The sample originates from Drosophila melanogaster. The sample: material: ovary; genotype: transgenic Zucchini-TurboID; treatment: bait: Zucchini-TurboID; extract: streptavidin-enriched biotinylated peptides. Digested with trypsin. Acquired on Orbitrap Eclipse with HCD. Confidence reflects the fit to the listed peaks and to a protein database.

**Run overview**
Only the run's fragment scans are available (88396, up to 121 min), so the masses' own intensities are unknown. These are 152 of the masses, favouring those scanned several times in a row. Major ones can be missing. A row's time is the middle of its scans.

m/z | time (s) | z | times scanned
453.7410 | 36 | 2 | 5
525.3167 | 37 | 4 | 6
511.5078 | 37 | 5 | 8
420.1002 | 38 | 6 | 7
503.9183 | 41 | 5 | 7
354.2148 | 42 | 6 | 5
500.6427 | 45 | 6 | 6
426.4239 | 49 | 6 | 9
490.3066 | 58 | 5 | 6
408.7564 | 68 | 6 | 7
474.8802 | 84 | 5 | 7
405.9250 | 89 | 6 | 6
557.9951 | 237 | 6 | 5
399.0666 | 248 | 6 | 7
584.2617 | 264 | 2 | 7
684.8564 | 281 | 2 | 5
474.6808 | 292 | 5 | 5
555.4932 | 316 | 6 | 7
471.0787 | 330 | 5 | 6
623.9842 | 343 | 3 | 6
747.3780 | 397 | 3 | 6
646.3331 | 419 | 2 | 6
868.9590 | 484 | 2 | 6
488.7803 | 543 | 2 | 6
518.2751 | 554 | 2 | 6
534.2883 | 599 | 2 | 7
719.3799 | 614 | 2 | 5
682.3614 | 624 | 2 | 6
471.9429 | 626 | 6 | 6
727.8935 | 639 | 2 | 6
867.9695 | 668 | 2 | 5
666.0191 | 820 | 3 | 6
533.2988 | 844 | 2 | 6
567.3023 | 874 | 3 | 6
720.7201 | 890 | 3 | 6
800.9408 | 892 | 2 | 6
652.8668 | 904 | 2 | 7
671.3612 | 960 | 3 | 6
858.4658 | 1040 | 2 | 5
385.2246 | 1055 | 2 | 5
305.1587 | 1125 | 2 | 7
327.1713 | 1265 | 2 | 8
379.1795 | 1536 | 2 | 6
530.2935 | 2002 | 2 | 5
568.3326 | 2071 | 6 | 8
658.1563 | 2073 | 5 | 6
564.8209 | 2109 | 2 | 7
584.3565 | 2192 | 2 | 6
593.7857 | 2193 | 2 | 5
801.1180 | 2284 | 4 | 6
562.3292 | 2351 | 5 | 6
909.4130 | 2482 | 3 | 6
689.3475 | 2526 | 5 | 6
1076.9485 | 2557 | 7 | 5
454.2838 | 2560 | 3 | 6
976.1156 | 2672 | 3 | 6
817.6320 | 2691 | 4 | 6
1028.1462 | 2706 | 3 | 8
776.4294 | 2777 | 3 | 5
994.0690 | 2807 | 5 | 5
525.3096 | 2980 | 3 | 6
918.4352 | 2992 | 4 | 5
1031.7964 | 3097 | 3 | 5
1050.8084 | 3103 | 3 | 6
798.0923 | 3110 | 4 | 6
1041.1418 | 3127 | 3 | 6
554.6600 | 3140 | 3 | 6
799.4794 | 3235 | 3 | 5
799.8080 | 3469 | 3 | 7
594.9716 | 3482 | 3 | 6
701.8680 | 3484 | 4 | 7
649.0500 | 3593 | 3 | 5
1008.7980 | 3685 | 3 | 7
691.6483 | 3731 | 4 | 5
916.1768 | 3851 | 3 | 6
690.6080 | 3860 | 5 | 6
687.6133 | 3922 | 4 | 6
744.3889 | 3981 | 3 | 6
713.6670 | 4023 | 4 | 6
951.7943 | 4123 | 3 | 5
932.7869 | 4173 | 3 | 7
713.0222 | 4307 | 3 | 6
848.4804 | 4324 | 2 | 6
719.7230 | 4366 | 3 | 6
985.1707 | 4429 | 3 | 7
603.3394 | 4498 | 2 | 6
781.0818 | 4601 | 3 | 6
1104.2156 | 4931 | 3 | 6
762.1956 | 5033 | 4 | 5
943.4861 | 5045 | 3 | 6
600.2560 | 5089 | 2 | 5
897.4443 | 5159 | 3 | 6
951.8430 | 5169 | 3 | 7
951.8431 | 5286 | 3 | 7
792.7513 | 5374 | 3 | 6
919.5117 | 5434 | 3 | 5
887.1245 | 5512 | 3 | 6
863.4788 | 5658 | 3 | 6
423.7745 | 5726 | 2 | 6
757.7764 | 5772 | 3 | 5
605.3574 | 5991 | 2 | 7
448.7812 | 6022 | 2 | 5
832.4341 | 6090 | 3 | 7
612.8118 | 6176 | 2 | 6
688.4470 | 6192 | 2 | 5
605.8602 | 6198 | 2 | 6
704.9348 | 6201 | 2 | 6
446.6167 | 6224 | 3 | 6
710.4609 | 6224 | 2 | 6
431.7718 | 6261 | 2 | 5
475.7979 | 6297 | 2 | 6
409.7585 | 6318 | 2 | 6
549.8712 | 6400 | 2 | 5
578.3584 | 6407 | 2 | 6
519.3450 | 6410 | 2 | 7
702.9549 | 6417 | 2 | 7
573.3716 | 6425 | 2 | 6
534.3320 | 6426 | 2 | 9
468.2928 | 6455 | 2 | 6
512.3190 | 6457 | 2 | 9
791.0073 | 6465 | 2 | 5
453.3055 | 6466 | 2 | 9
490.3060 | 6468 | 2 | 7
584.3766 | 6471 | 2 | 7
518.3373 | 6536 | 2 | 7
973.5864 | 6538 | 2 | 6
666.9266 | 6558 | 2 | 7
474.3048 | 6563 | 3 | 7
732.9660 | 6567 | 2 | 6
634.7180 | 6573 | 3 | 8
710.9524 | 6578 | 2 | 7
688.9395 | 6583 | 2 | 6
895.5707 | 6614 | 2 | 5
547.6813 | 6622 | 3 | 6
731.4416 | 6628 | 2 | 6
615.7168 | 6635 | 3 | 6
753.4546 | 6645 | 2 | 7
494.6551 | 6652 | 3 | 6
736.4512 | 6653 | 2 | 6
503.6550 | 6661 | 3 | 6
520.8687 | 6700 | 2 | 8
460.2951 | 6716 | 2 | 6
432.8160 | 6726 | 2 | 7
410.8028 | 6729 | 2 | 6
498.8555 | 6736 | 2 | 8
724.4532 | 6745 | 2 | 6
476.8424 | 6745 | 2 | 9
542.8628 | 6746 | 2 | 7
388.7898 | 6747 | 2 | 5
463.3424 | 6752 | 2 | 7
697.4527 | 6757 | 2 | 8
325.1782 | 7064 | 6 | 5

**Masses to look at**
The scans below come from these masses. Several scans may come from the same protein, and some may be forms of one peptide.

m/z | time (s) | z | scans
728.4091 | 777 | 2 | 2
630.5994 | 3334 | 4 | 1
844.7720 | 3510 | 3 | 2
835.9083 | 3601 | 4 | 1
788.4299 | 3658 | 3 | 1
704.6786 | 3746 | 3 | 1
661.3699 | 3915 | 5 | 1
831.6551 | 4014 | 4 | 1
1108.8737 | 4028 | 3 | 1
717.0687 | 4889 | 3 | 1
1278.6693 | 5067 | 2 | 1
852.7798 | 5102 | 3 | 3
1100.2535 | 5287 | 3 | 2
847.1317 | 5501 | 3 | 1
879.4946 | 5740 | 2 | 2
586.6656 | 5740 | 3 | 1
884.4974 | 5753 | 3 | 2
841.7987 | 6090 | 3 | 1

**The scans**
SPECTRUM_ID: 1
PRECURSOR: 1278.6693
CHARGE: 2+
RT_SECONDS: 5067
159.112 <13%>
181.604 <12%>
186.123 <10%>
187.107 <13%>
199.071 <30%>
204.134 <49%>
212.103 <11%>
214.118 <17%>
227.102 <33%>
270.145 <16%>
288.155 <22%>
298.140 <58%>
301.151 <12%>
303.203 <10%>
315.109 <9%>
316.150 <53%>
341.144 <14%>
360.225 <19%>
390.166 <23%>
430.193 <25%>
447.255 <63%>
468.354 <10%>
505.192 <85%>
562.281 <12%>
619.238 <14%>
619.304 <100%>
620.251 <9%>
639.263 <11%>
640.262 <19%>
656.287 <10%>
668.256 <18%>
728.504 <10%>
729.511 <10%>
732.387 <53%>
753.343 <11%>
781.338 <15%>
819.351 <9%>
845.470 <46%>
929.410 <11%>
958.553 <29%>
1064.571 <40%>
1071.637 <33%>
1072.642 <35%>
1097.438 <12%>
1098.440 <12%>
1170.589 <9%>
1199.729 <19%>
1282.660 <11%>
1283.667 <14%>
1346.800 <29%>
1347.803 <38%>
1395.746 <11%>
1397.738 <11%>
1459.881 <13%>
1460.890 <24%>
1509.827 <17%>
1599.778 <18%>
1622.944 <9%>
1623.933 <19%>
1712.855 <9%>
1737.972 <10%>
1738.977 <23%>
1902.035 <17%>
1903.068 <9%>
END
Leading candidate: [+42.0106]-SSVNPEYDYLFKLLLIGDSGVGK
Probability: 99%
Source protein: FI01544p (Rab1, O18332)
What each peak is:
- y(2)-H2O, 186.123
- y(2)-NH3, 187.107
- b(2)-H2O, 199.071
- y(2), 204.134
- internal-NP, 212.103
- internal-VN, 214.118
- internal-PE, 227.102
- a(3), 288.155
- b(3)-H2O, 298.140
- internal-SVN, 301.151
- y(3), 303.203
- b(3), 316.150
- internal-NPE, 341.144
- y(4), 360.225
- internal-PEY, 390.166
- b(4), 430.193
- y(5), 447.255
- internal-KLLL, 468.354
- internal-PEYD, 505.192
- y(6), 562.281
- y(7), 619.304
- b(6)-NH3, 639.263
- b(6), 656.287
- internal-PEYDY, 668.256
- y(8), 732.387
- internal-PEYDYL, 781.338
- b(7), 819.351
- y(9), 845.470
- y(10), 958.553
- y(11), 1071.637
- y(11)+i, 1072.642
- b(9), 1097.438
- b(9)+i, 1098.440
- y(12), 1199.729
- y(13), 1346.800
- y(13)+i, 1347.803
- y(14), 1459.881
- y(15), 1622.944
- y(16), 1737.972

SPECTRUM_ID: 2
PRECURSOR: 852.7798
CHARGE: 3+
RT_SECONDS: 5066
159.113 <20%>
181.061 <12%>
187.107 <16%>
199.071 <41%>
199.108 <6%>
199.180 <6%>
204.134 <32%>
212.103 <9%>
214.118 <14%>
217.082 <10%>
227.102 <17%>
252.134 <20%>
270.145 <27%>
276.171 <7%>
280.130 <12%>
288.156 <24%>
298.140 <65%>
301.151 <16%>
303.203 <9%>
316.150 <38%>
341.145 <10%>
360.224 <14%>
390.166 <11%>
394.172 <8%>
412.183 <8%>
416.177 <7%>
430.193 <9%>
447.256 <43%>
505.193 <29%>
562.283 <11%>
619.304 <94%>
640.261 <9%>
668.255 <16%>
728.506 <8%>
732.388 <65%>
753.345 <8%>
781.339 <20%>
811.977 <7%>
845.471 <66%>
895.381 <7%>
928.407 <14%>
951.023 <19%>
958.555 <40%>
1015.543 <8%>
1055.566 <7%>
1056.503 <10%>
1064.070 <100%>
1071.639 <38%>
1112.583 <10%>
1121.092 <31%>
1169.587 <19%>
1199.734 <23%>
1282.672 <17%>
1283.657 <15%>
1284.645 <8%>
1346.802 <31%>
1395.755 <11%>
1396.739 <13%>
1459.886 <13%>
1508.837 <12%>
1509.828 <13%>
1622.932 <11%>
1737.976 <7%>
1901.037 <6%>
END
Same neutral mass as scan 1, at another charge and at about the same time. Recurring here: that scan's y(8), y(9), y(10), y(11), y(12), y(13), y(14) and y(16).
Leading candidate: [+42.0106]-SSVNPEYDYLFKLLLIGDSGVGK
Probability: 99%
Source protein: FI01544p (Rab1, O18332)
What each peak is:
- y(2)-NH3, 187.107
- b(2)-H2O, 199.071
- internal-PE-CO, 199.108
- y(2), 204.134
- internal-NP, 212.103
- internal-VN, 214.118
- b(2), 217.082
- internal-PE, 227.102
- internal-FK, 276.171
- a(3), 288.156
- b(3)-H2O, 298.140
- y(7)-H2O^2, 301.151
- y(3), 303.203
- b(3), 316.150
- internal-NPE, 341.145
- y(4), 360.224
- internal-PEY, 390.166
- b(4)-H2O, 412.183
- b(4), 430.193
- y(5), 447.256
- internal-PEYD, 505.193
- y(6), 562.283
- y(7), 619.304
- internal-PEYDY, 668.255
- y(8), 732.388
- internal-PEYDYL, 781.339
- y(15)^2, 811.977
- y(9), 845.471
- y(17)^2, 951.023
- y(10), 958.555
- y(18)^2, 1015.543
- y(19)-NH3^2, 1055.566
- y(19)^2, 1064.070
- y(11), 1071.639
- y(20)-NH3^2, 1112.583
- y(20)^2, 1121.092
- y(12), 1199.734
- y(13), 1346.802
- y(14), 1459.886
- y(16), 1737.976
- y(17), 1901.037

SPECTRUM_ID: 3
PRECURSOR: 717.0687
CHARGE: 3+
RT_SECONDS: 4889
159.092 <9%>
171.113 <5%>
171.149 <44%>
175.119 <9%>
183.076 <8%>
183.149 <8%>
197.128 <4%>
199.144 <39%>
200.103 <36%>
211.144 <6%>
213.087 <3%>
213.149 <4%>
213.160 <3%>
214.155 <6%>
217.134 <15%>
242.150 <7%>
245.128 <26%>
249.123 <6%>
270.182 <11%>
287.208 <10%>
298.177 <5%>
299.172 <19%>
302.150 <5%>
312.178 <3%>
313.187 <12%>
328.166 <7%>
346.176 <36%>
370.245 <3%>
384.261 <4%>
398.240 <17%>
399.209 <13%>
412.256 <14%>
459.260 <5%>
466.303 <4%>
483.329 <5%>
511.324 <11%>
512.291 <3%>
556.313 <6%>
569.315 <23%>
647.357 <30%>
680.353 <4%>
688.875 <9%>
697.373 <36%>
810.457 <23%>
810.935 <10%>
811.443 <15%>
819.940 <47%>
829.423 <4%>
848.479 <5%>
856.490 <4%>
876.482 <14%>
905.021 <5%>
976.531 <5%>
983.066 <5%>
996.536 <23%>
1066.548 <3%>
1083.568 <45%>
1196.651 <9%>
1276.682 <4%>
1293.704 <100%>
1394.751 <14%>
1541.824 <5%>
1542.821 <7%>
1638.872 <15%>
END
Leading candidate: VVAQLPFTPISWIQGLSHR
Probability: 99%
Source protein: Calcium load-activated calcium channel (anon-37B-2, Q9VJ11)
What each peak is:
- W immonium, 159.092
- internal-VA, 171.113
- a(2), 171.149
- y(1), 175.119
- internal-LP-CO, 183.149
- b(2), 199.144
- internal-AQ, 200.103
- internal-LP, 211.144
- internal-QL-CO, 214.155
- internal-PF-CO, 217.134
- internal-QL, 242.150
- internal-PF, 245.128
- internal-FT, 249.123
- b(3), 270.182
- internal-PIS, 298.177
- internal-VAQ, 299.172
- y(2), 312.178
- internal-AQL, 313.187
- internal-PFT-H2O, 328.166
- internal-PFT, 346.176
- a(4), 370.245
- b(4), 398.240
- y(3), 399.209
- internal-VAQL, 412.256
- internal-LPFT, 459.260
- a(5), 483.329
- b(5), 511.324
- y(4), 512.291
- internal-PFTPI, 556.313
- y(5), 569.315
- y(11)^2, 647.357
- y(6)-NH3, 680.353
- y(12)-H2O^2, 688.875
- y(6), 697.373
- y(7), 810.457
- y(14)-H2O^2, 810.935
- y(14)-H2O^2+i, 811.443
- y(14)^2, 819.940
- b(8), 856.490
- y(15)^2, 876.482
- y(8), 996.536
- y(9)-NH3, 1066.548
- y(9), 1083.568
- y(10), 1196.651
- y(11)-NH3, 1276.682
- y(11), 1293.704
- y(12), 1394.751
- y(13), 1541.824
- y(13)+i, 1542.821
- y(14), 1638.872

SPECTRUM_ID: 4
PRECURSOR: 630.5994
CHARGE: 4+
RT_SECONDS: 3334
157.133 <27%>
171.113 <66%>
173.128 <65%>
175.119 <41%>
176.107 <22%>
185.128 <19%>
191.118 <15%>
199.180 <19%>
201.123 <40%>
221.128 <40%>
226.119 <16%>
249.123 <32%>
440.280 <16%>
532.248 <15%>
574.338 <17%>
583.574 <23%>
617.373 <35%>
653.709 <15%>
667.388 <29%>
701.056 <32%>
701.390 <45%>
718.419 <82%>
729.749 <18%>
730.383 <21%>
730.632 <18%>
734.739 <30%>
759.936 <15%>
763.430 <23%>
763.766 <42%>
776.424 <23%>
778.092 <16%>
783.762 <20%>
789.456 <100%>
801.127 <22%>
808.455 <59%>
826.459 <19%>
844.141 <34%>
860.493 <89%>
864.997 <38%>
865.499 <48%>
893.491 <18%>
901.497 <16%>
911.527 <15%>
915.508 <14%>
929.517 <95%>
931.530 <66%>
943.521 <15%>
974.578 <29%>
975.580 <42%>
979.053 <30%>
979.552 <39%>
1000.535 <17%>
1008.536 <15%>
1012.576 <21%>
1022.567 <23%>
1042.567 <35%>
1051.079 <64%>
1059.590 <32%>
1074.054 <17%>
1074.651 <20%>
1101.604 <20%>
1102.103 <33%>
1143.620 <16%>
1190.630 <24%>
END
Leading candidate: VAFTGSVEIGRIVMQAAATSNLKR
Probability: 99%
Source protein: Uncharacterized protein, isoform B (CT19744, A0A0B4K6I6)
What each peak is:
- b(2), 171.113
- y(1), 175.119
- internal-FT-CO, 221.128
- internal-FT, 249.123
- y(5), 617.373
- y(20)^3, 701.056
- y(6)-NH3, 701.390
- y(6), 718.419
- y(21)^3, 734.739
- y(22)^3, 783.762
- y(7), 789.456
- y(15)^2, 808.455
- y(8), 860.493
- y(16)^2, 864.997
- y(16)^2+i, 865.499
- y(17)^2, 929.517
- y(9), 931.530
- y(18)^2, 979.053
- y(18)^2+i, 979.552
- y(19)^2, 1022.567
- y(10)-NH3, 1042.567
- y(20)^2, 1051.079
- y(10), 1059.590
- y(21)^2, 1101.604
- y(21)^2+i, 1102.103
- y(11), 1190.630

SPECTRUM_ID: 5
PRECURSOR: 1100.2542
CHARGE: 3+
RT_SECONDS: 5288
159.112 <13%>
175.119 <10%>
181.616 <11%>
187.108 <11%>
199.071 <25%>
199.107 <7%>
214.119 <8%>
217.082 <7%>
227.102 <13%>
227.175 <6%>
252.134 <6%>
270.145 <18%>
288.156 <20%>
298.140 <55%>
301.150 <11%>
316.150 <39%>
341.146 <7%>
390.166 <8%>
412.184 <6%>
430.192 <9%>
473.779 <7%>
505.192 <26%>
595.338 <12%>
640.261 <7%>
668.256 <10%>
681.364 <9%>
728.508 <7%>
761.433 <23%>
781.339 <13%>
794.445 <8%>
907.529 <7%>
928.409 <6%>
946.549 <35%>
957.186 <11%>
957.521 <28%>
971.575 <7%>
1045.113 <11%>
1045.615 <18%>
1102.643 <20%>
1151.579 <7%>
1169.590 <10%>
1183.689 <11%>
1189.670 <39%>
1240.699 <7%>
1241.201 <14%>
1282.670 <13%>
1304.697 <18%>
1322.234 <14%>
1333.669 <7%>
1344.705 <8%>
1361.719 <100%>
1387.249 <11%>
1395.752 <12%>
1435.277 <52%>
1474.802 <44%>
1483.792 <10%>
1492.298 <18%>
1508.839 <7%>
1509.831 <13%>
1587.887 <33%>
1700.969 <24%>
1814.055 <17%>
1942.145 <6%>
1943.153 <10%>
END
Against scan 1, this peptide measures about 742.42 Da heavier. The peaks in common include that scan's b(3) and b(4). Moved by the same mass: scan 1's y(2) to 946.549 (y(8) here), y(3) to 1045.615 (y(9) here), y(4) to 1102.643 (y(10) here), y(5) to 1189.670 (y(11) here), y(6) to 1304.697 (y(12) here).
Leading candidate: [+42.0106]-SSVNPEYDYLFKLLLIGDSGVGKSC[+57.0215]LLLR
Probability: 99%
Source protein: FI01544p (Rab1, O18332)
What each peak is:
- internal-SV-CO, 159.112
- y(1), 175.119
- internal-SV, 187.108
- b(2)-H2O, 199.071
- internal-PE-CO, 199.107
- internal-VN, 214.119
- b(2), 217.082
- internal-PE, 227.102
- internal-LL, 227.175
- a(3), 288.156
- b(3)-H2O, 298.140
- internal-SVN, 301.150
- b(3), 316.150
- internal-NPE, 341.146
- internal-PEY, 390.166
- b(4)-H2O, 412.184
- b(4), 430.192
- y(8)^2, 473.779
- internal-PEYD, 505.192
- y(11)^2, 595.338
- internal-PEYDY, 668.256
- y(13)^2, 681.364
- y(6), 761.433
- internal-PEYDYL, 781.339
- y(15)^2, 794.445
- y(17)^2, 907.529
- y(8), 946.549
- y(18)^2, 971.575
- y(19)^2, 1045.113
- y(9), 1045.615
- y(10), 1102.643
- y(11), 1189.670
- y(22)^2, 1240.699
- y(22)^2+i, 1241.201
- y(12), 1304.697
- y(23)^2, 1322.234
- y(13), 1361.719
- y(25)^2, 1435.277
- y(14), 1474.802
- y(26)-NH3^2, 1483.792
- y(26)^2, 1492.298
- y(15), 1587.887
- y(16), 1700.969
- y(17), 1814.055
- y(18), 1942.145
- y(18)+i, 1943.153

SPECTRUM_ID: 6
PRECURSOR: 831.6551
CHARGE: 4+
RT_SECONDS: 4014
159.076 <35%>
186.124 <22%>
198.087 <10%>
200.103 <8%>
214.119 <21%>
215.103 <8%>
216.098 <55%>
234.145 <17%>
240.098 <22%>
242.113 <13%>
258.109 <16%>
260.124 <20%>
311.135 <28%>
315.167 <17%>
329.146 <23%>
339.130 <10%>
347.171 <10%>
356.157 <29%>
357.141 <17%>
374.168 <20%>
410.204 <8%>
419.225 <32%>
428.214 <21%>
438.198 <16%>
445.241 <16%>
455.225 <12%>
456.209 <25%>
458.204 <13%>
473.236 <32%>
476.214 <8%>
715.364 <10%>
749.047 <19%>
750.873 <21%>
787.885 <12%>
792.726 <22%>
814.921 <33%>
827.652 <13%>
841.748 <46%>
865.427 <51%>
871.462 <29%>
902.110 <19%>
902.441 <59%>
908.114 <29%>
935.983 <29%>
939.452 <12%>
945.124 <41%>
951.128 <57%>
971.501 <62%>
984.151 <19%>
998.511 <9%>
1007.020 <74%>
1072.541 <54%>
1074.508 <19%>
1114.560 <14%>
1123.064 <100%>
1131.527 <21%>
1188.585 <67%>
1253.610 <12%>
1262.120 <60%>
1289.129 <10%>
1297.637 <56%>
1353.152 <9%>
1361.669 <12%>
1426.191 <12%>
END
Leading candidate: SATNVEQAFMTMAAEIKNRVGPPSSATDNASK
Probability: 99%
Source protein: FI01544p (Rab1, O18332)
What each peak is:
- b(2), 159.076
- internal-NV-CO, 186.124
- internal-TN-H2O, 198.087
- internal-QA, 200.103
- internal-NV, 214.119
- internal-TN, 216.098
- y(2), 234.145
- internal-EQ-H2O, 240.098
- b(3)-H2O, 242.113
- internal-EQ, 258.109
- b(3), 260.124
- internal-EQA-H2O, 311.135
- internal-TNV, 315.167
- internal-EQA, 329.146
- internal-QAF, 347.171
- b(4)-H2O, 356.157
- b(4)-NH3, 357.141
- b(4), 374.168
- y(4), 419.225
- internal-VEQA, 428.214
- a(5), 445.241
- b(5)-H2O, 455.225
- b(5)-NH3, 456.209
- b(5), 473.236
- internal-EQAF, 476.214
- y(21)^3, 715.364
- y(22)^3, 749.047
- y(15)^2, 750.873
- y(23)^3, 792.726
- y(16)^2, 814.921
- y(24)^3, 841.748
- y(25)^3, 865.427
- y(17)^2, 871.462
- y(26)^3, 908.114
- y(18)^2, 935.983
- y(27)^3, 951.128
- y(19)^2, 971.501
- y(28)^3, 984.151
- y(20)-NH3^2, 998.511
- y(20)^2, 1007.020
- y(21)^2, 1072.541
- y(11), 1074.508
- y(22)-NH3^2, 1114.560
- y(22)^2, 1123.064
- y(12), 1131.527
- y(23)^2, 1188.585
- y(24)-NH3^2, 1253.610
- y(24)^2, 1262.120
- y(25)-NH3^2, 1289.129
- y(25)^2, 1297.637
- y(26)-NH3^2, 1353.152
- y(26)^2, 1361.669
- y(27)^2, 1426.191

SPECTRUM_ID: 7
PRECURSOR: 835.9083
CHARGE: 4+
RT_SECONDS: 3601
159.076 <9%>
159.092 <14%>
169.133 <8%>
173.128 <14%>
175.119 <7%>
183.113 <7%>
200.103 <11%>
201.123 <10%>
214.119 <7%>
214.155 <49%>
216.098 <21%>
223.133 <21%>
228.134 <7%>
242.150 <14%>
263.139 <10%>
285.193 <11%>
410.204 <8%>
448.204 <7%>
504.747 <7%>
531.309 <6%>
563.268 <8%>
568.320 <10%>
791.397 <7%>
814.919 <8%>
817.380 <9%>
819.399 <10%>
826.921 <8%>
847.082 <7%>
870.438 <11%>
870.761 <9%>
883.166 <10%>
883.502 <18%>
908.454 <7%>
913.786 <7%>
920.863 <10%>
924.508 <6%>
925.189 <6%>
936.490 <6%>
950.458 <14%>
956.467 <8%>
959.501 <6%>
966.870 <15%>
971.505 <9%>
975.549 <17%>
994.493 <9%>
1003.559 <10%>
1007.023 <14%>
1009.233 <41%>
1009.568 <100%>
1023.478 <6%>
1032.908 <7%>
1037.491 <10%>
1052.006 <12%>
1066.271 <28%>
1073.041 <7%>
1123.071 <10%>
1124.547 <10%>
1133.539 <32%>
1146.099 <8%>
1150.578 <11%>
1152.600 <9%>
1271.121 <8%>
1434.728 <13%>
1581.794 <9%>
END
Leading candidate: SATNVEQAFM[+15.9949]TMAAEIKNRVGPPSSATDNASK at M+1
Probability: 70%
Other contenders: SATNVEQAFMTM[+15.9949]AAEIKNRVGPPSSATDNASK at M+1 (10%)
The doubt is over which residue is modified.
Source protein: FI01544p (Rab1, O18332), if the peptide is right
What each peak is for the first candidate:
- b(2), 159.076
- y(16)^2, 814.919
- y(24)^3, 847.082
- y(25)^3, 870.761
- y(27)^3, 956.467
- y(19)^2, 971.505
- y(20)^2, 1007.023
- y(22)^2, 1123.071
- b(21)-H2O^2, 1124.547
- b(21)^2, 1133.539

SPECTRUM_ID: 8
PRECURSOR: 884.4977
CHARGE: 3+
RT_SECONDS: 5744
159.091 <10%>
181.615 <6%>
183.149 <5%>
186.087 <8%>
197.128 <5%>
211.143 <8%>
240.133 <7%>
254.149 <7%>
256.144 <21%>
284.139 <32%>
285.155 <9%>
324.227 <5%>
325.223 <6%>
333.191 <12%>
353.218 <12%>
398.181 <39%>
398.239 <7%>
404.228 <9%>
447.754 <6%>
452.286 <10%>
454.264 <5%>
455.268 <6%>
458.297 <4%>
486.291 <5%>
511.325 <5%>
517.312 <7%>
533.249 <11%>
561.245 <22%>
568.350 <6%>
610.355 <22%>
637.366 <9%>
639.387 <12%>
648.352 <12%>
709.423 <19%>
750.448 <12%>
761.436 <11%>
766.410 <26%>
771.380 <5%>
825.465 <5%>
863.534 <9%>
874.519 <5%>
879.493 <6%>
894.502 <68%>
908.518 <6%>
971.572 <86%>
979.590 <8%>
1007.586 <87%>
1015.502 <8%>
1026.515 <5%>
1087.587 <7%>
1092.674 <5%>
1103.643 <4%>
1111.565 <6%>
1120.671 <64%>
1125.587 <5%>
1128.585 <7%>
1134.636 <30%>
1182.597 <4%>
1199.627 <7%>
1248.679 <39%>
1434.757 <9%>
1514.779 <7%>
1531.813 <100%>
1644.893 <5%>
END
Leading candidate: KEPVGVVGQIIPWNYPLLMLAWK
Probability: 99%
Source protein: Uncharacterized protein, isoform B (CT19744, A0A0B4K6I6)
What each peak is:
- W immonium, 159.091
- internal-IP-CO, 183.149
- internal-GQ, 186.087
- internal-PV, 197.128
- internal-IP, 211.143
- b(2)-H2O, 240.133
- internal-PVG, 254.149
- b(5)^2, 256.144
- internal-PW, 284.139
- internal-VGQ, 285.155
- internal-IIP, 324.227
- y(2), 333.191
- internal-PVGV, 353.218
- internal-PWN, 398.181
- internal-VGQI, 398.239
- y(3), 404.228
- b(9)^2, 447.754
- internal-QIIP, 452.286
- b(4), 454.264
- internal-PLLM, 455.268
- y(8)^2, 486.291
- y(4), 517.312
- internal-PWNY, 561.245
- internal-PLLML, 568.350
- b(6), 610.355
- internal-PLLMLA, 639.387
- y(5), 648.352
- b(7), 709.423
- y(6), 761.436
- y(12)^2, 766.410
- internal-PWNYPL, 771.380
- y(7), 874.519
- y(14)^2, 879.493
- b(9), 894.502
- y(8), 971.572
- a(10), 979.590
- b(10), 1007.586
- a(11), 1092.674
- b(11)-NH3, 1103.643
- b(11), 1120.671
- y(9), 1134.636
- y(10), 1248.679
- y(11), 1434.757
- y(12)-NH3, 1514.779
- y(12), 1531.813
- y(13), 1644.893

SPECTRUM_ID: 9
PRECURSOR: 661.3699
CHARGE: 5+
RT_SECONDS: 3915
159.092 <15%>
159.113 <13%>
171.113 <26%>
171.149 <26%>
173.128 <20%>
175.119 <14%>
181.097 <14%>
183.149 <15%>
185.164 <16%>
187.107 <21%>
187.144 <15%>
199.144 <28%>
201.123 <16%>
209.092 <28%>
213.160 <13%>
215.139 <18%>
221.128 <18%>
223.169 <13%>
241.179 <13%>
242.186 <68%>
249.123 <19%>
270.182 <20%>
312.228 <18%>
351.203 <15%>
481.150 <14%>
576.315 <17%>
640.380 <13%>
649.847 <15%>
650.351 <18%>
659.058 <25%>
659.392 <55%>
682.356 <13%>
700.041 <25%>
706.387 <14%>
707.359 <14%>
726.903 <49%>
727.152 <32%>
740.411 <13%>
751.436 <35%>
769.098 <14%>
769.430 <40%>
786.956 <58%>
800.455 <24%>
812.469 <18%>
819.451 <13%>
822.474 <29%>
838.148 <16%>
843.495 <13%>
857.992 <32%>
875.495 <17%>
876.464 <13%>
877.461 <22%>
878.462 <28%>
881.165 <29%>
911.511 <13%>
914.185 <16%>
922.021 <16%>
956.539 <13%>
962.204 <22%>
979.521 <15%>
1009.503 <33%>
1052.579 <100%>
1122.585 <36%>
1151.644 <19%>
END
Leading candidate: VAFTGSVEIGRIVMQAAATSNLKRVSLELGGK
Probability: 90%
Source protein: Uncharacterized protein, isoform B (CT19744, A0A0B4K6I6)
What each peak is:
- b(2), 171.113
- y(2)-NH3, 187.107
- y(14)^2, 751.436
- y(15)^2, 786.956
- y(23)^3, 800.455
- y(16)^2, 822.474
- y(24)^3, 838.148
- y(17)^2, 857.992
- y(25)^3, 881.165
- y(26)^3, 914.185
- y(18)^2, 922.021
- y(28)^3, 962.204

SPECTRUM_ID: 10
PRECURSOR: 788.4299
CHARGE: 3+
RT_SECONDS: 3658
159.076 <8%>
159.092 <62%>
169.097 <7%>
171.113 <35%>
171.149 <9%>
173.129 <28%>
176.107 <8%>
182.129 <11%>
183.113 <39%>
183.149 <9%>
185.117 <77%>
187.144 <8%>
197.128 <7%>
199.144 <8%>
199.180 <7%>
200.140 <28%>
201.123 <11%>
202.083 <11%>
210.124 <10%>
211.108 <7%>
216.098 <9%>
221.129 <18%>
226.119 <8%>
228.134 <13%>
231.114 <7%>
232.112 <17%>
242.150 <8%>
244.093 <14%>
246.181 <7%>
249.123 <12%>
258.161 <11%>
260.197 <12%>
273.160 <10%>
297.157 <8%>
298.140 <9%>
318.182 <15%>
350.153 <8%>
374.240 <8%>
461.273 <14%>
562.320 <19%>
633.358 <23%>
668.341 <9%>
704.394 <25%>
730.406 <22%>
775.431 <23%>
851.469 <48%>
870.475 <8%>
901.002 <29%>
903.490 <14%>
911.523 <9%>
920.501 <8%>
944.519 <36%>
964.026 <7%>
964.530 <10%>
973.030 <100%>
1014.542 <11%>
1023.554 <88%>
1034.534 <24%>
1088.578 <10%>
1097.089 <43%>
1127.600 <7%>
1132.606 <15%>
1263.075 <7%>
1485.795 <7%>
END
Compared with scan 4, this peptide measures about 156.10 Da lighter. Shared peaks include scan 4's b(2). Shifted by that mass: scan 4's y(5) to 461.273 (y(4) here), y(6) to 562.320 (y(5) here), y(7) to 633.358 (y(6) here), y(8) to 704.394 (y(7) here), y(9) to 775.431 (y(8) here).
Leading candidate: VAFTGSVEIGRIVMQAAATSNLK
Probability: 99%
Source protein: Uncharacterized protein, isoform B (CT19744, A0A0B4K6I6)
What each peak is:
- internal-TG, 159.076
- b(2), 171.113
- internal-NL-CO, 200.140
- internal-SN, 202.083
- internal-FT-CO, 221.129
- internal-NL, 228.134
- internal-FT-H2O, 231.114
- internal-FT, 249.123
- y(2), 260.197
- b(3), 318.182
- y(3), 374.240
- y(4), 461.273
- y(5), 562.320
- y(6), 633.358
- y(7), 704.394
- y(14)^2, 730.406
- y(8), 775.431
- y(16)^2, 851.469
- y(17)^2, 901.002
- y(9), 903.490
- y(18)^2, 944.519
- y(19)-H2O^2, 964.026
- y(19)-H2O^2+i, 964.530
- y(19)^2, 973.030
- y(20)-H2O^2, 1014.542
- y(20)^2, 1023.554
- y(10), 1034.534
- y(21)-NH3^2, 1088.578
- y(21)^2, 1097.089
- y(22)^2, 1132.606

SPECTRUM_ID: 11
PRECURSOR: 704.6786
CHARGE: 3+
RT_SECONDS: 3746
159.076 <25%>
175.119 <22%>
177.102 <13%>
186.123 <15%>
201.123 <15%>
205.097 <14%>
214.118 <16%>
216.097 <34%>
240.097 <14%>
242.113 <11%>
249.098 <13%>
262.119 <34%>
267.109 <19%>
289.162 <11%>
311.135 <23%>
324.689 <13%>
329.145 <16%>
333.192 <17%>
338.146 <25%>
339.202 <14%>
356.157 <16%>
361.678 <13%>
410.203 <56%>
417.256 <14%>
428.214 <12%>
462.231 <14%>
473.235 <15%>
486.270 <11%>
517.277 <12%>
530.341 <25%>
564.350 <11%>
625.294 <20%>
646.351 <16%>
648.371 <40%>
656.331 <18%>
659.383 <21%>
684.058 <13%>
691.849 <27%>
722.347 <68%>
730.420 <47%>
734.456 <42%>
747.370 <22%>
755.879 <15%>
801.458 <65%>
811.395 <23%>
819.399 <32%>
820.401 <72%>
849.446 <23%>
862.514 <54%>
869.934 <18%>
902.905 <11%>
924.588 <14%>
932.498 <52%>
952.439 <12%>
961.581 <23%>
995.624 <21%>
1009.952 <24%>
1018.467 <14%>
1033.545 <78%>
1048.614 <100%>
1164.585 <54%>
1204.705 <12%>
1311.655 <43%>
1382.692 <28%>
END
Compared with scan 6, this peptide measures about 1211.58 Da lighter. Recurring here: that scan's b(2) and b(5). Moved by the same mass, divided by the ion's charge: that scan's y(22)^2 to 517.277 (y(9)^2 here), y(24)^2 to 656.331 (y(11)^2 here), y(25)^2 to 691.849 (y(12)^2 here), y(26)^2 to 755.879 (y(13)^2 here), y(27)^2 to 820.401 (y(14)^2 here).
Leading candidate: SATNVEQAFMTMAAEIKNR
Probability: 99%
Source protein: FI01544p (Rab1, O18332)
What each peak is:
- b(2), 159.076
- y(1), 175.119
- internal-NV-CO, 186.123
- internal-NV, 214.118
- internal-TN, 216.097
- b(3)-H2O, 242.113
- y(2), 289.162
- internal-EQA-H2O, 311.135
- internal-EQA, 329.145
- b(4)-H2O, 356.157
- y(3), 417.256
- internal-VEQA, 428.214
- b(5), 473.235
- y(9)^2, 517.277
- y(4), 530.341
- y(11)^2, 656.331
- y(5), 659.383
- y(12)^2, 691.849
- y(6), 730.420
- y(13)-NH3^2, 747.370
- y(13)^2, 755.879
- y(7), 801.458
- y(14)-H2O^2, 811.395
- y(14)^2, 820.401
- y(15)^2, 869.934
- y(8), 932.498
- y(9), 1033.545
- y(10), 1164.585
- y(11), 1311.655
- y(12), 1382.692
Likely co-fragmented peptide: GFGVSVQGIIIYR, 2+, precursor 704.90. Ions: b(2) 205.097, b(3) 262.119, y(4) 564.350, y(6) 734.456, y(7) 862.514, y(8) 961.581, y(9) 1048.614, y(11) 1204.705

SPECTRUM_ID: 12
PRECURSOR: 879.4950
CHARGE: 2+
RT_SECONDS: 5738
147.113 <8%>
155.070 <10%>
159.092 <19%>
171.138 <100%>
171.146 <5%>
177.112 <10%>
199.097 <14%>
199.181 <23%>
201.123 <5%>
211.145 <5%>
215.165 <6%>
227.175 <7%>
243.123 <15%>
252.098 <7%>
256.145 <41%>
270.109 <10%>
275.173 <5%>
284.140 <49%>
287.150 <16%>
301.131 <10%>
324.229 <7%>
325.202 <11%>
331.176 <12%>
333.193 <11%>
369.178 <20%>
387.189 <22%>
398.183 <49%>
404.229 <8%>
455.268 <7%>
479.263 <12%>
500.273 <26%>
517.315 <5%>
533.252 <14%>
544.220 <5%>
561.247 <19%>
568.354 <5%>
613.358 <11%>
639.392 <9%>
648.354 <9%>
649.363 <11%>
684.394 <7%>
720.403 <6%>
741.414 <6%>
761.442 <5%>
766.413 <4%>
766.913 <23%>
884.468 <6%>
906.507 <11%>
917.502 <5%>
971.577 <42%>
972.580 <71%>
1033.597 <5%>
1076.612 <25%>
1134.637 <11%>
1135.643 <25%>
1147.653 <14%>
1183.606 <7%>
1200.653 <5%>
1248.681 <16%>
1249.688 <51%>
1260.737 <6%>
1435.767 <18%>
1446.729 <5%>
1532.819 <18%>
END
Against scan 8, the neutral mass is about 893.50 Da lighter. Recurring here: that scan's y(3), y(4), y(5), y(6), y(8), y(9), y(10) and y(12)^2. Moved by the same mass: scan 8's b(11) to 227.175 (b(2) here).
Leading candidate: IIPWNYPLLMLAWK
Probability: 99%
Source protein: Uncharacterized protein, isoform B (CT19744, A0A0B4K6I6)
What each peak is:
- y(1), 147.113
- W immonium, 159.092
- a(2), 199.181
- b(2), 227.175
- b(3), 324.229
- y(2), 333.193
- y(3), 404.229
- y(4), 517.315
- y(5), 648.354
- y(6), 761.442
- y(12)^2, 766.413
- b(7), 884.468
- y(8), 971.577
- y(9), 1134.637
- y(10), 1248.681

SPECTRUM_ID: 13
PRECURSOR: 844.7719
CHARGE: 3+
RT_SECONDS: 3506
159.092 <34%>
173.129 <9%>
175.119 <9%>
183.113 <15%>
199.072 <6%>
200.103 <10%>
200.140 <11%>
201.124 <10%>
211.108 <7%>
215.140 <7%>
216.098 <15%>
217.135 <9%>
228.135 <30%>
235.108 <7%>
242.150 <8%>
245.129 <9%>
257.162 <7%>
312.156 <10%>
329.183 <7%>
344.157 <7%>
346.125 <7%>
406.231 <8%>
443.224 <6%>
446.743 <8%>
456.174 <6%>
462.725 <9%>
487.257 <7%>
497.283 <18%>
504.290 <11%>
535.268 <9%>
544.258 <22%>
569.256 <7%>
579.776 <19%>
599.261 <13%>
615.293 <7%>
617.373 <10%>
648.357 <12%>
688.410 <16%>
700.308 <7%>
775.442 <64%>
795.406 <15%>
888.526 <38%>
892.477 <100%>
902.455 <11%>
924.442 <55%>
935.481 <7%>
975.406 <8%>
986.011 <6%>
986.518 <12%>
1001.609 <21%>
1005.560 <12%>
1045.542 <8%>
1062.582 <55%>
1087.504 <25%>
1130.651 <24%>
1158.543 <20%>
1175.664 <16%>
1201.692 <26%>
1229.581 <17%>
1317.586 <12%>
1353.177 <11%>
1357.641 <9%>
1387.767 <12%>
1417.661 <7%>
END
Leading candidate: VVDHTTAAEYAAQLGIPFLETSAK
Probability: 99%
Source protein: FI01544p (Rab1, O18332)
What each peak is:
- internal-AQ, 200.103
- y(2)-H2O, 200.140
- y(2)-NH3, 201.124
- internal-PF-CO, 217.135
- internal-YA, 235.108
- internal-QL, 242.150
- internal-PF, 245.129
- y(4), 406.231
- y(8)^2, 446.743
- b(9)^2, 462.725
- internal-PFLE, 487.257
- y(5), 535.268
- b(10)^2, 544.258
- b(11)^2, 579.776
- b(12)^2, 615.293
- y(6), 648.357
- b(8), 795.406
- y(8), 892.477
- b(9), 924.442
- y(9), 1005.560
- y(10), 1062.582
- b(10), 1087.504
- b(11), 1158.543
- y(11), 1175.664
- b(12), 1229.581
- b(13), 1357.641
Likely co-fragmented peptide: INTNQVGYYRVNYGSEQWAELISALKNSR, 4+, precursor 844.18. Ions: y(1) 175.119, b(2) 228.135, b(3) 329.183, b(4) 443.224, y(4) 504.290, y(5) 617.373, y(6) 688.410, y(7) 775.442, y(8) 888.526, y(9) 1001.609, y(10) 1130.651, y(11) 1201.692, y(12) 1387.767

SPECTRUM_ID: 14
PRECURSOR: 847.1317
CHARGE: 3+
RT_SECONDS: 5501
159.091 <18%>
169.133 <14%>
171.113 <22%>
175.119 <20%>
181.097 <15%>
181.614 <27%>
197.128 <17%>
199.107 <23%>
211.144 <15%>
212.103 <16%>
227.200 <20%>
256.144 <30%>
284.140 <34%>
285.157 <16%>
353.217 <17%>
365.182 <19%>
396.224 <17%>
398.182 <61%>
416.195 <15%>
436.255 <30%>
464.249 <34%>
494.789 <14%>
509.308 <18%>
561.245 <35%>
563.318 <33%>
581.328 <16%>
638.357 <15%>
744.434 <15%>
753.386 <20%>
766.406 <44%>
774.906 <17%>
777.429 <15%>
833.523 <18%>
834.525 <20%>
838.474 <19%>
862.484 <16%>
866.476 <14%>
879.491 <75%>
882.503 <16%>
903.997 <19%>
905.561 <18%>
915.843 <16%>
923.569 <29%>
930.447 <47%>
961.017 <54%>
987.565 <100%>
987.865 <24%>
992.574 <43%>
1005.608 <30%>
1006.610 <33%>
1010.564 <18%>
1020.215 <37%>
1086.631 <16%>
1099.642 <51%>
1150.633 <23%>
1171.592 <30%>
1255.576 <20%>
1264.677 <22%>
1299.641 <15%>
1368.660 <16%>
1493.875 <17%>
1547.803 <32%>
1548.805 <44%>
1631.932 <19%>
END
Leading candidate: EPVGVVGQIIPWNYPLLM[+15.9949]LAWK
Probability: 90%
Source protein: Uncharacterized protein, isoform B (CT19744, A0A0B4K6I6)
What each peak is:
- W immonium, 159.091
- a(2), 199.107
- internal-VGQ, 285.157
- internal-PVGV, 353.217
- b(4)-H2O, 365.182
- internal-PWN, 398.182
- b(5)-H2O, 464.249
- internal-PVGVVG, 509.308
- internal-PWNY, 561.245
- b(6)-H2O, 563.318
- b(6), 581.328
- b(8), 766.406
- y(6), 777.429
- b(9), 879.491
- y(8)-CH4SO, 923.569
- y(8), 987.565
- b(10), 992.574
- y(9)-CH4SO, 1086.631
- y(9), 1150.633
- y(10), 1264.677
- y(12), 1547.803
- y(12)+i, 1548.805

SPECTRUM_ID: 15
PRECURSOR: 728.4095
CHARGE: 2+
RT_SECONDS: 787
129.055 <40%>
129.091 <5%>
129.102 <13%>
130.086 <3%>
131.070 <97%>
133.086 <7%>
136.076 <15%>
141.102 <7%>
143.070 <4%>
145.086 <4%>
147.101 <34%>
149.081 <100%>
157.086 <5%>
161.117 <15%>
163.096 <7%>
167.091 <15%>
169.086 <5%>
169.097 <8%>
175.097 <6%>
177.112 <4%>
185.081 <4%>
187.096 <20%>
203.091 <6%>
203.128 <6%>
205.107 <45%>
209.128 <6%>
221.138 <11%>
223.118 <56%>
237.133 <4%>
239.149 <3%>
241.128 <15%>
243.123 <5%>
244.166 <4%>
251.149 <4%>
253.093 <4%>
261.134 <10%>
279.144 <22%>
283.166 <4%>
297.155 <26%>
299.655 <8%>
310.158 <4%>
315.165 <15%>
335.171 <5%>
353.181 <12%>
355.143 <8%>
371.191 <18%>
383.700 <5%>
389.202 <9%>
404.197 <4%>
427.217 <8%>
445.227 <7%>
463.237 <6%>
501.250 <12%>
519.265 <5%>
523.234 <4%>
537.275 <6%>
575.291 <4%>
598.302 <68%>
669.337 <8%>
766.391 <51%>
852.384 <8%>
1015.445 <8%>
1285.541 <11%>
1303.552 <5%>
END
Leading candidate: not identified
Seems to contain ions of: KSAYGGSSGGYGGSSIPAPPC[+57.0215]PK, 3+, precursor 728.01. Ions: y(2) 244.166, y(3) 404.197, y(4) 501.250, y(5) 598.302, y(6) 669.337, y(7) 766.391, b(10) 852.384, b(11) 1015.445, b(15) 1303.552

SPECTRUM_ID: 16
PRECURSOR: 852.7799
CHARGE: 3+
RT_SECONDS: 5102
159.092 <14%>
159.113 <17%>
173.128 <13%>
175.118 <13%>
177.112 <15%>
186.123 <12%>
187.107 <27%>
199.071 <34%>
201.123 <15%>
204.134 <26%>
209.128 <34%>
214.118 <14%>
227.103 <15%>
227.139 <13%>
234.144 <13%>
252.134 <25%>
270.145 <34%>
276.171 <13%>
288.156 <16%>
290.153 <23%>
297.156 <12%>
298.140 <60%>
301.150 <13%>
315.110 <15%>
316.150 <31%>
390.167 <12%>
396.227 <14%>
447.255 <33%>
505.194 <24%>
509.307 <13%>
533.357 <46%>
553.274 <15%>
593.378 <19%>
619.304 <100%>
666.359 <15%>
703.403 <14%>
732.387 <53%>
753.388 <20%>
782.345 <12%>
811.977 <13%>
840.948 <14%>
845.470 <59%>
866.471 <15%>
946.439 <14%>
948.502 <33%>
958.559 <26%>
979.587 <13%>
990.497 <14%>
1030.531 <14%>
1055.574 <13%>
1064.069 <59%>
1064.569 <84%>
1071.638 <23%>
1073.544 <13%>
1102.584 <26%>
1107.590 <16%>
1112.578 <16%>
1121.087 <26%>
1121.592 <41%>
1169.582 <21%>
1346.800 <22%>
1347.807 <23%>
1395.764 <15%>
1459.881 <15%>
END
Same precursor as scan 2. The peaks in common include scan 2's y(9), y(10), y(11), y(13), y(14), y(15)^2, y(19)^2 and y(20)^2.
Leading candidate: [+42.0106]-SSVNPEYDYLFKLLLIGDSGVGK
Probability: 99%
Source protein: FI01544p (Rab1, O18332)
What each peak is:
- y(2)-H2O, 186.123
- y(2)-NH3, 187.107
- b(2)-H2O, 199.071
- y(2), 204.134
- internal-VN, 214.118
- internal-PE, 227.103
- internal-FK, 276.171
- a(3), 288.156
- b(3)-H2O, 298.140
- y(7)-H2O^2, 301.150
- b(3), 316.150
- internal-PEY, 390.167
- y(5), 447.255
- internal-PEYD, 505.194
- y(7), 619.304
- y(8), 732.387
- y(15)^2, 811.977
- y(9), 845.470
- y(10), 958.559
- y(19)^2, 1064.069
- y(19)^2+i, 1064.569
- y(11), 1071.638
- y(20)-NH3^2, 1112.578
- y(20)^2, 1121.087
- y(20)^2+i, 1121.592
- y(13), 1346.800
- y(13)+i, 1347.807
- y(14), 1459.881

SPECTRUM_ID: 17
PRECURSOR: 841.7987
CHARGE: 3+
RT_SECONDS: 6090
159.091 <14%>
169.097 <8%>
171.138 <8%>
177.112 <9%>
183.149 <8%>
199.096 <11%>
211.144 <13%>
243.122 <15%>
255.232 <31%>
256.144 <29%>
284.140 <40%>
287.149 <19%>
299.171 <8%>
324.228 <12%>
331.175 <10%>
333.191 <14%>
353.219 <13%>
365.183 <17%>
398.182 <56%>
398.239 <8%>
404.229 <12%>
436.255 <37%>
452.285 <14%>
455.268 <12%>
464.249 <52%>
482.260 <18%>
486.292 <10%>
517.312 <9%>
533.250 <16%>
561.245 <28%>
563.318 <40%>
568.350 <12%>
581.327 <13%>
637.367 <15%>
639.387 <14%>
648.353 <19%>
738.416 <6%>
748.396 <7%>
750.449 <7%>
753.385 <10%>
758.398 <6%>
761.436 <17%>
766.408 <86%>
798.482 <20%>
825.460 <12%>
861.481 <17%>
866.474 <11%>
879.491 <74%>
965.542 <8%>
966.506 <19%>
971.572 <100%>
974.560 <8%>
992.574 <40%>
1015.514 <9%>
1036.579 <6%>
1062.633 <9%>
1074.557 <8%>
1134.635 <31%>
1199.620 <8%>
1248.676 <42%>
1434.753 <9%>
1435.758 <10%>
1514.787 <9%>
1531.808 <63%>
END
Against scan 14, the neutral mass is about 16.00 Da lighter. Shared peaks include scan 14's b(6), b(8), b(9) and b(10). Shifted by that mass: that scan's y(6) to 761.436, y(8) to 971.572, y(9) to 1134.635, y(10) to 1248.676, y(12) to 1531.808.
Leading candidate: EPVGVVGQIIPWNYPLLMLAWK
Probability: 99%
Source protein: Uncharacterized protein, isoform B (CT19744, A0A0B4K6I6)
What each peak is:
- W immonium, 159.091
- internal-IP-CO, 183.149
- internal-IP, 211.144
- internal-PW-CO, 256.144
- internal-PW, 284.140
- internal-GQI, 299.171
- internal-IIP, 324.228
- y(2), 333.191
- internal-PVGV, 353.219
- b(4)-H2O, 365.183
- internal-PWN, 398.182
- internal-VGQI, 398.239
- y(3), 404.229
- internal-QIIP, 452.285
- internal-PLLM, 455.268
- b(5)-H2O, 464.249
- b(5), 482.260
- y(8)^2, 486.292
- y(4), 517.312
- internal-PWNY, 561.245
- b(6)-H2O, 563.318
- internal-PLLML, 568.350
- b(6), 581.327
- internal-PLLMLA, 639.387
- y(5), 648.353
- a(8), 738.416
- b(8)-H2O, 748.396
- y(6), 761.436
- b(8), 766.408
- b(9)-H2O, 861.481
- b(9), 879.491
- y(8), 971.572
- b(10)-H2O, 974.560
- b(10), 992.574
- y(9), 1134.635
- y(10), 1248.676
- y(11), 1434.753
- y(11)+i, 1435.758
- y(12)-NH3, 1514.787
- y(12), 1531.808

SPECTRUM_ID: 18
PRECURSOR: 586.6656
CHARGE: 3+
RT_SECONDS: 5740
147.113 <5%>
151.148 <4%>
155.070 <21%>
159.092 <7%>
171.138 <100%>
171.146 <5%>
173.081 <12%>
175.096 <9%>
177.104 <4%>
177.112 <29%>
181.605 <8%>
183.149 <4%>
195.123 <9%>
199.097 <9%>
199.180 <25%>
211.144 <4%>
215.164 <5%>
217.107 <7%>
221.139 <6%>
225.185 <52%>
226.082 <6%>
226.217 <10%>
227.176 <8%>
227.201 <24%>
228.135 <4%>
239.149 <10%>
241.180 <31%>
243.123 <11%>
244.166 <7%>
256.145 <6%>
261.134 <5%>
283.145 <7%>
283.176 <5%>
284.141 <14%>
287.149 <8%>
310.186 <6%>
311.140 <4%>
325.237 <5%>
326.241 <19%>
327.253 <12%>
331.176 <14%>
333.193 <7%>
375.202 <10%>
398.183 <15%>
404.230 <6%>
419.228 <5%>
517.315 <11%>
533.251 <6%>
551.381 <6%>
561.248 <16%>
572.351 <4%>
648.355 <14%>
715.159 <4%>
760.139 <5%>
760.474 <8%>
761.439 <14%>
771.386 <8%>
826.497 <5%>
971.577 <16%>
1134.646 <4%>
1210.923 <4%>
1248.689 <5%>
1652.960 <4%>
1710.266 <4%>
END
Same neutral mass as scan 12, in a different charge state and at about the same time. Recurring here: that scan's y(2), y(3), y(4), y(5), y(6), y(8), y(9) and y(10).
Leading candidate: IIPWNYPLLMLAWK
Probability: 99%
Source protein: Uncharacterized protein, isoform B (CT19744, A0A0B4K6I6)
What each peak is:
- y(1), 147.113
- W immonium, 159.092
- a(2), 199.180
- b(2), 227.176
- y(2), 333.193
- y(3), 404.230
- y(4), 517.315
- y(5), 648.355
- y(6), 761.439
- y(8), 971.577
- y(9), 1134.646
- y(10), 1248.689

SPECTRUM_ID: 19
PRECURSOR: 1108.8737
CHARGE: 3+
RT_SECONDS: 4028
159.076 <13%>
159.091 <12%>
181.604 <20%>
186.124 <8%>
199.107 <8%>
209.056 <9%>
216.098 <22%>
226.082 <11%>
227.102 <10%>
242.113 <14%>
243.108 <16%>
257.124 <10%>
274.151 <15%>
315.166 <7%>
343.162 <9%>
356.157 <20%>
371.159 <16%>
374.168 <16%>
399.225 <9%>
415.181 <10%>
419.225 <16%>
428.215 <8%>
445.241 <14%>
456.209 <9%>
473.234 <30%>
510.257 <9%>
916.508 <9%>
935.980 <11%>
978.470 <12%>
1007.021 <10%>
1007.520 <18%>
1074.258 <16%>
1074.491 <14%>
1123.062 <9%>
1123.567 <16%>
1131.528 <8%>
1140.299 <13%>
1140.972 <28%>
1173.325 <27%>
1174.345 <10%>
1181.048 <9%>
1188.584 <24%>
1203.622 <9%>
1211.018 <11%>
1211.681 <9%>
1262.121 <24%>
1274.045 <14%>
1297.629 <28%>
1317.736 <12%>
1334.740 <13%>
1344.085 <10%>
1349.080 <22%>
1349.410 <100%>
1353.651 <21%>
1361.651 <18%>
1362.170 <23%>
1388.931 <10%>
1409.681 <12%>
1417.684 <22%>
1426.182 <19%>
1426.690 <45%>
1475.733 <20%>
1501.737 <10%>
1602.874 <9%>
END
Leading candidate: SATNVEQAFMTMAAEIKNRVGPPSSATDNASK at M+1
Probability: 90%
Source protein: FI01544p (Rab1, O18332)
What each peak is:
- b(2), 159.076
- b(3)-H2O, 242.113
- internal-TNV, 315.166
- internal-NVE, 343.162
- b(4)-H2O, 356.157
- b(4), 374.168
- y(4), 419.225
- internal-VEQA, 428.215
- a(5), 445.241
- b(5)-NH3, 456.209
- b(5), 473.234
- y(18)^2, 935.980
- y(20)^2, 1007.021
- y(20)^2+i, 1007.520
- y(11), 1074.491
- y(22)^2, 1123.062
- y(22)^2+i, 1123.567
- y(12), 1131.528
- y(23)^2, 1188.584
- y(24)^2, 1262.121
- y(25)^2, 1297.629
- y(26)^2, 1361.651
- y(27)-NH3^2, 1417.684
- y(27)^2, 1426.182
- y(27)^2+i, 1426.690
- y(28)^2, 1475.733

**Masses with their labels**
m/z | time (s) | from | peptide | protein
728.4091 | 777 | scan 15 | not assigned | -
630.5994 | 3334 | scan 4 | VAFTGSVEIGRIVMQAAATSNLKR | Uncharacterized protein, isoform B (A0A0B4K6I6)
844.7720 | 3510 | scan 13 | VVDHTTAAEYAAQLGIPFLETSAK | Rab1
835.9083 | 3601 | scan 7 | SATNVEQAFM[+15.9949]TMAAEIKNRVGPPSSATDNASK at M+1 (uncertain) | Rab1, if the peptide is right
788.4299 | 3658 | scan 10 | VAFTGSVEIGRIVMQAAATSNLK | Uncharacterized protein, isoform B (A0A0B4K6I6)
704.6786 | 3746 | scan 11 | SATNVEQAFMTMAAEIKNR | Rab1
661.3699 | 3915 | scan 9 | VAFTGSVEIGRIVMQAAATSNLKRVSLELGGK | Uncharacterized protein, isoform B (A0A0B4K6I6)
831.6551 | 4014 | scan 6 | SATNVEQAFMTMAAEIKNRVGPPSSATDNASK | Rab1
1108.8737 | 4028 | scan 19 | SATNVEQAFMTMAAEIKNRVGPPSSATDNASK at M+1 | Rab1
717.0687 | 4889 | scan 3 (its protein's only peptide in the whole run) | VVAQLPFTPISWIQGLSHR | anon-37B-2 (rests on one peptide)
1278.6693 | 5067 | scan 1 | [+42.0106]-SSVNPEYDYLFKLLLIGDSGVGK | Rab1
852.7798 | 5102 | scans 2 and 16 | [+42.0106]-SSVNPEYDYLFKLLLIGDSGVGK | Rab1
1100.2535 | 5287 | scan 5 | [+42.0106]-SSVNPEYDYLFKLLLIGDSGVGKSC[+57.0215]LLLR | Rab1
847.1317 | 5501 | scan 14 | EPVGVVGQIIPWNYPLLM[+15.9949]LAWK | Uncharacterized protein, isoform B (A0A0B4K6I6)
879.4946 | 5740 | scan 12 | IIPWNYPLLMLAWK | Uncharacterized protein, isoform B (A0A0B4K6I6)
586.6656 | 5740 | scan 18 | IIPWNYPLLMLAWK | Uncharacterized protein, isoform B (A0A0B4K6I6)
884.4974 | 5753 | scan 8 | KEPVGVVGQIIPWNYPLLMLAWK | Uncharacterized protein, isoform B (A0A0B4K6I6)
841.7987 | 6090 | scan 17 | EPVGVVGQIIPWNYPLLMLAWK | Uncharacterized protein, isoform B (A0A0B4K6I6)

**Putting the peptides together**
- Scans 1, 2, 5, 6, 11, 13, 16 and 19: 5 peptides of FI01544p (Rab1, O18332). These scans cover residues 2-30 and 133-188 of its 205 residues. Scan 7 may belong here too.
- Scans 4, 8, 9, 10, 12, 14, 17 and 18: 6 peptides of Uncharacterized protein, isoform B (CT19744, A0A0B4K6I6). These scans cover residues 168-190 and 253-284 of its 508 residues.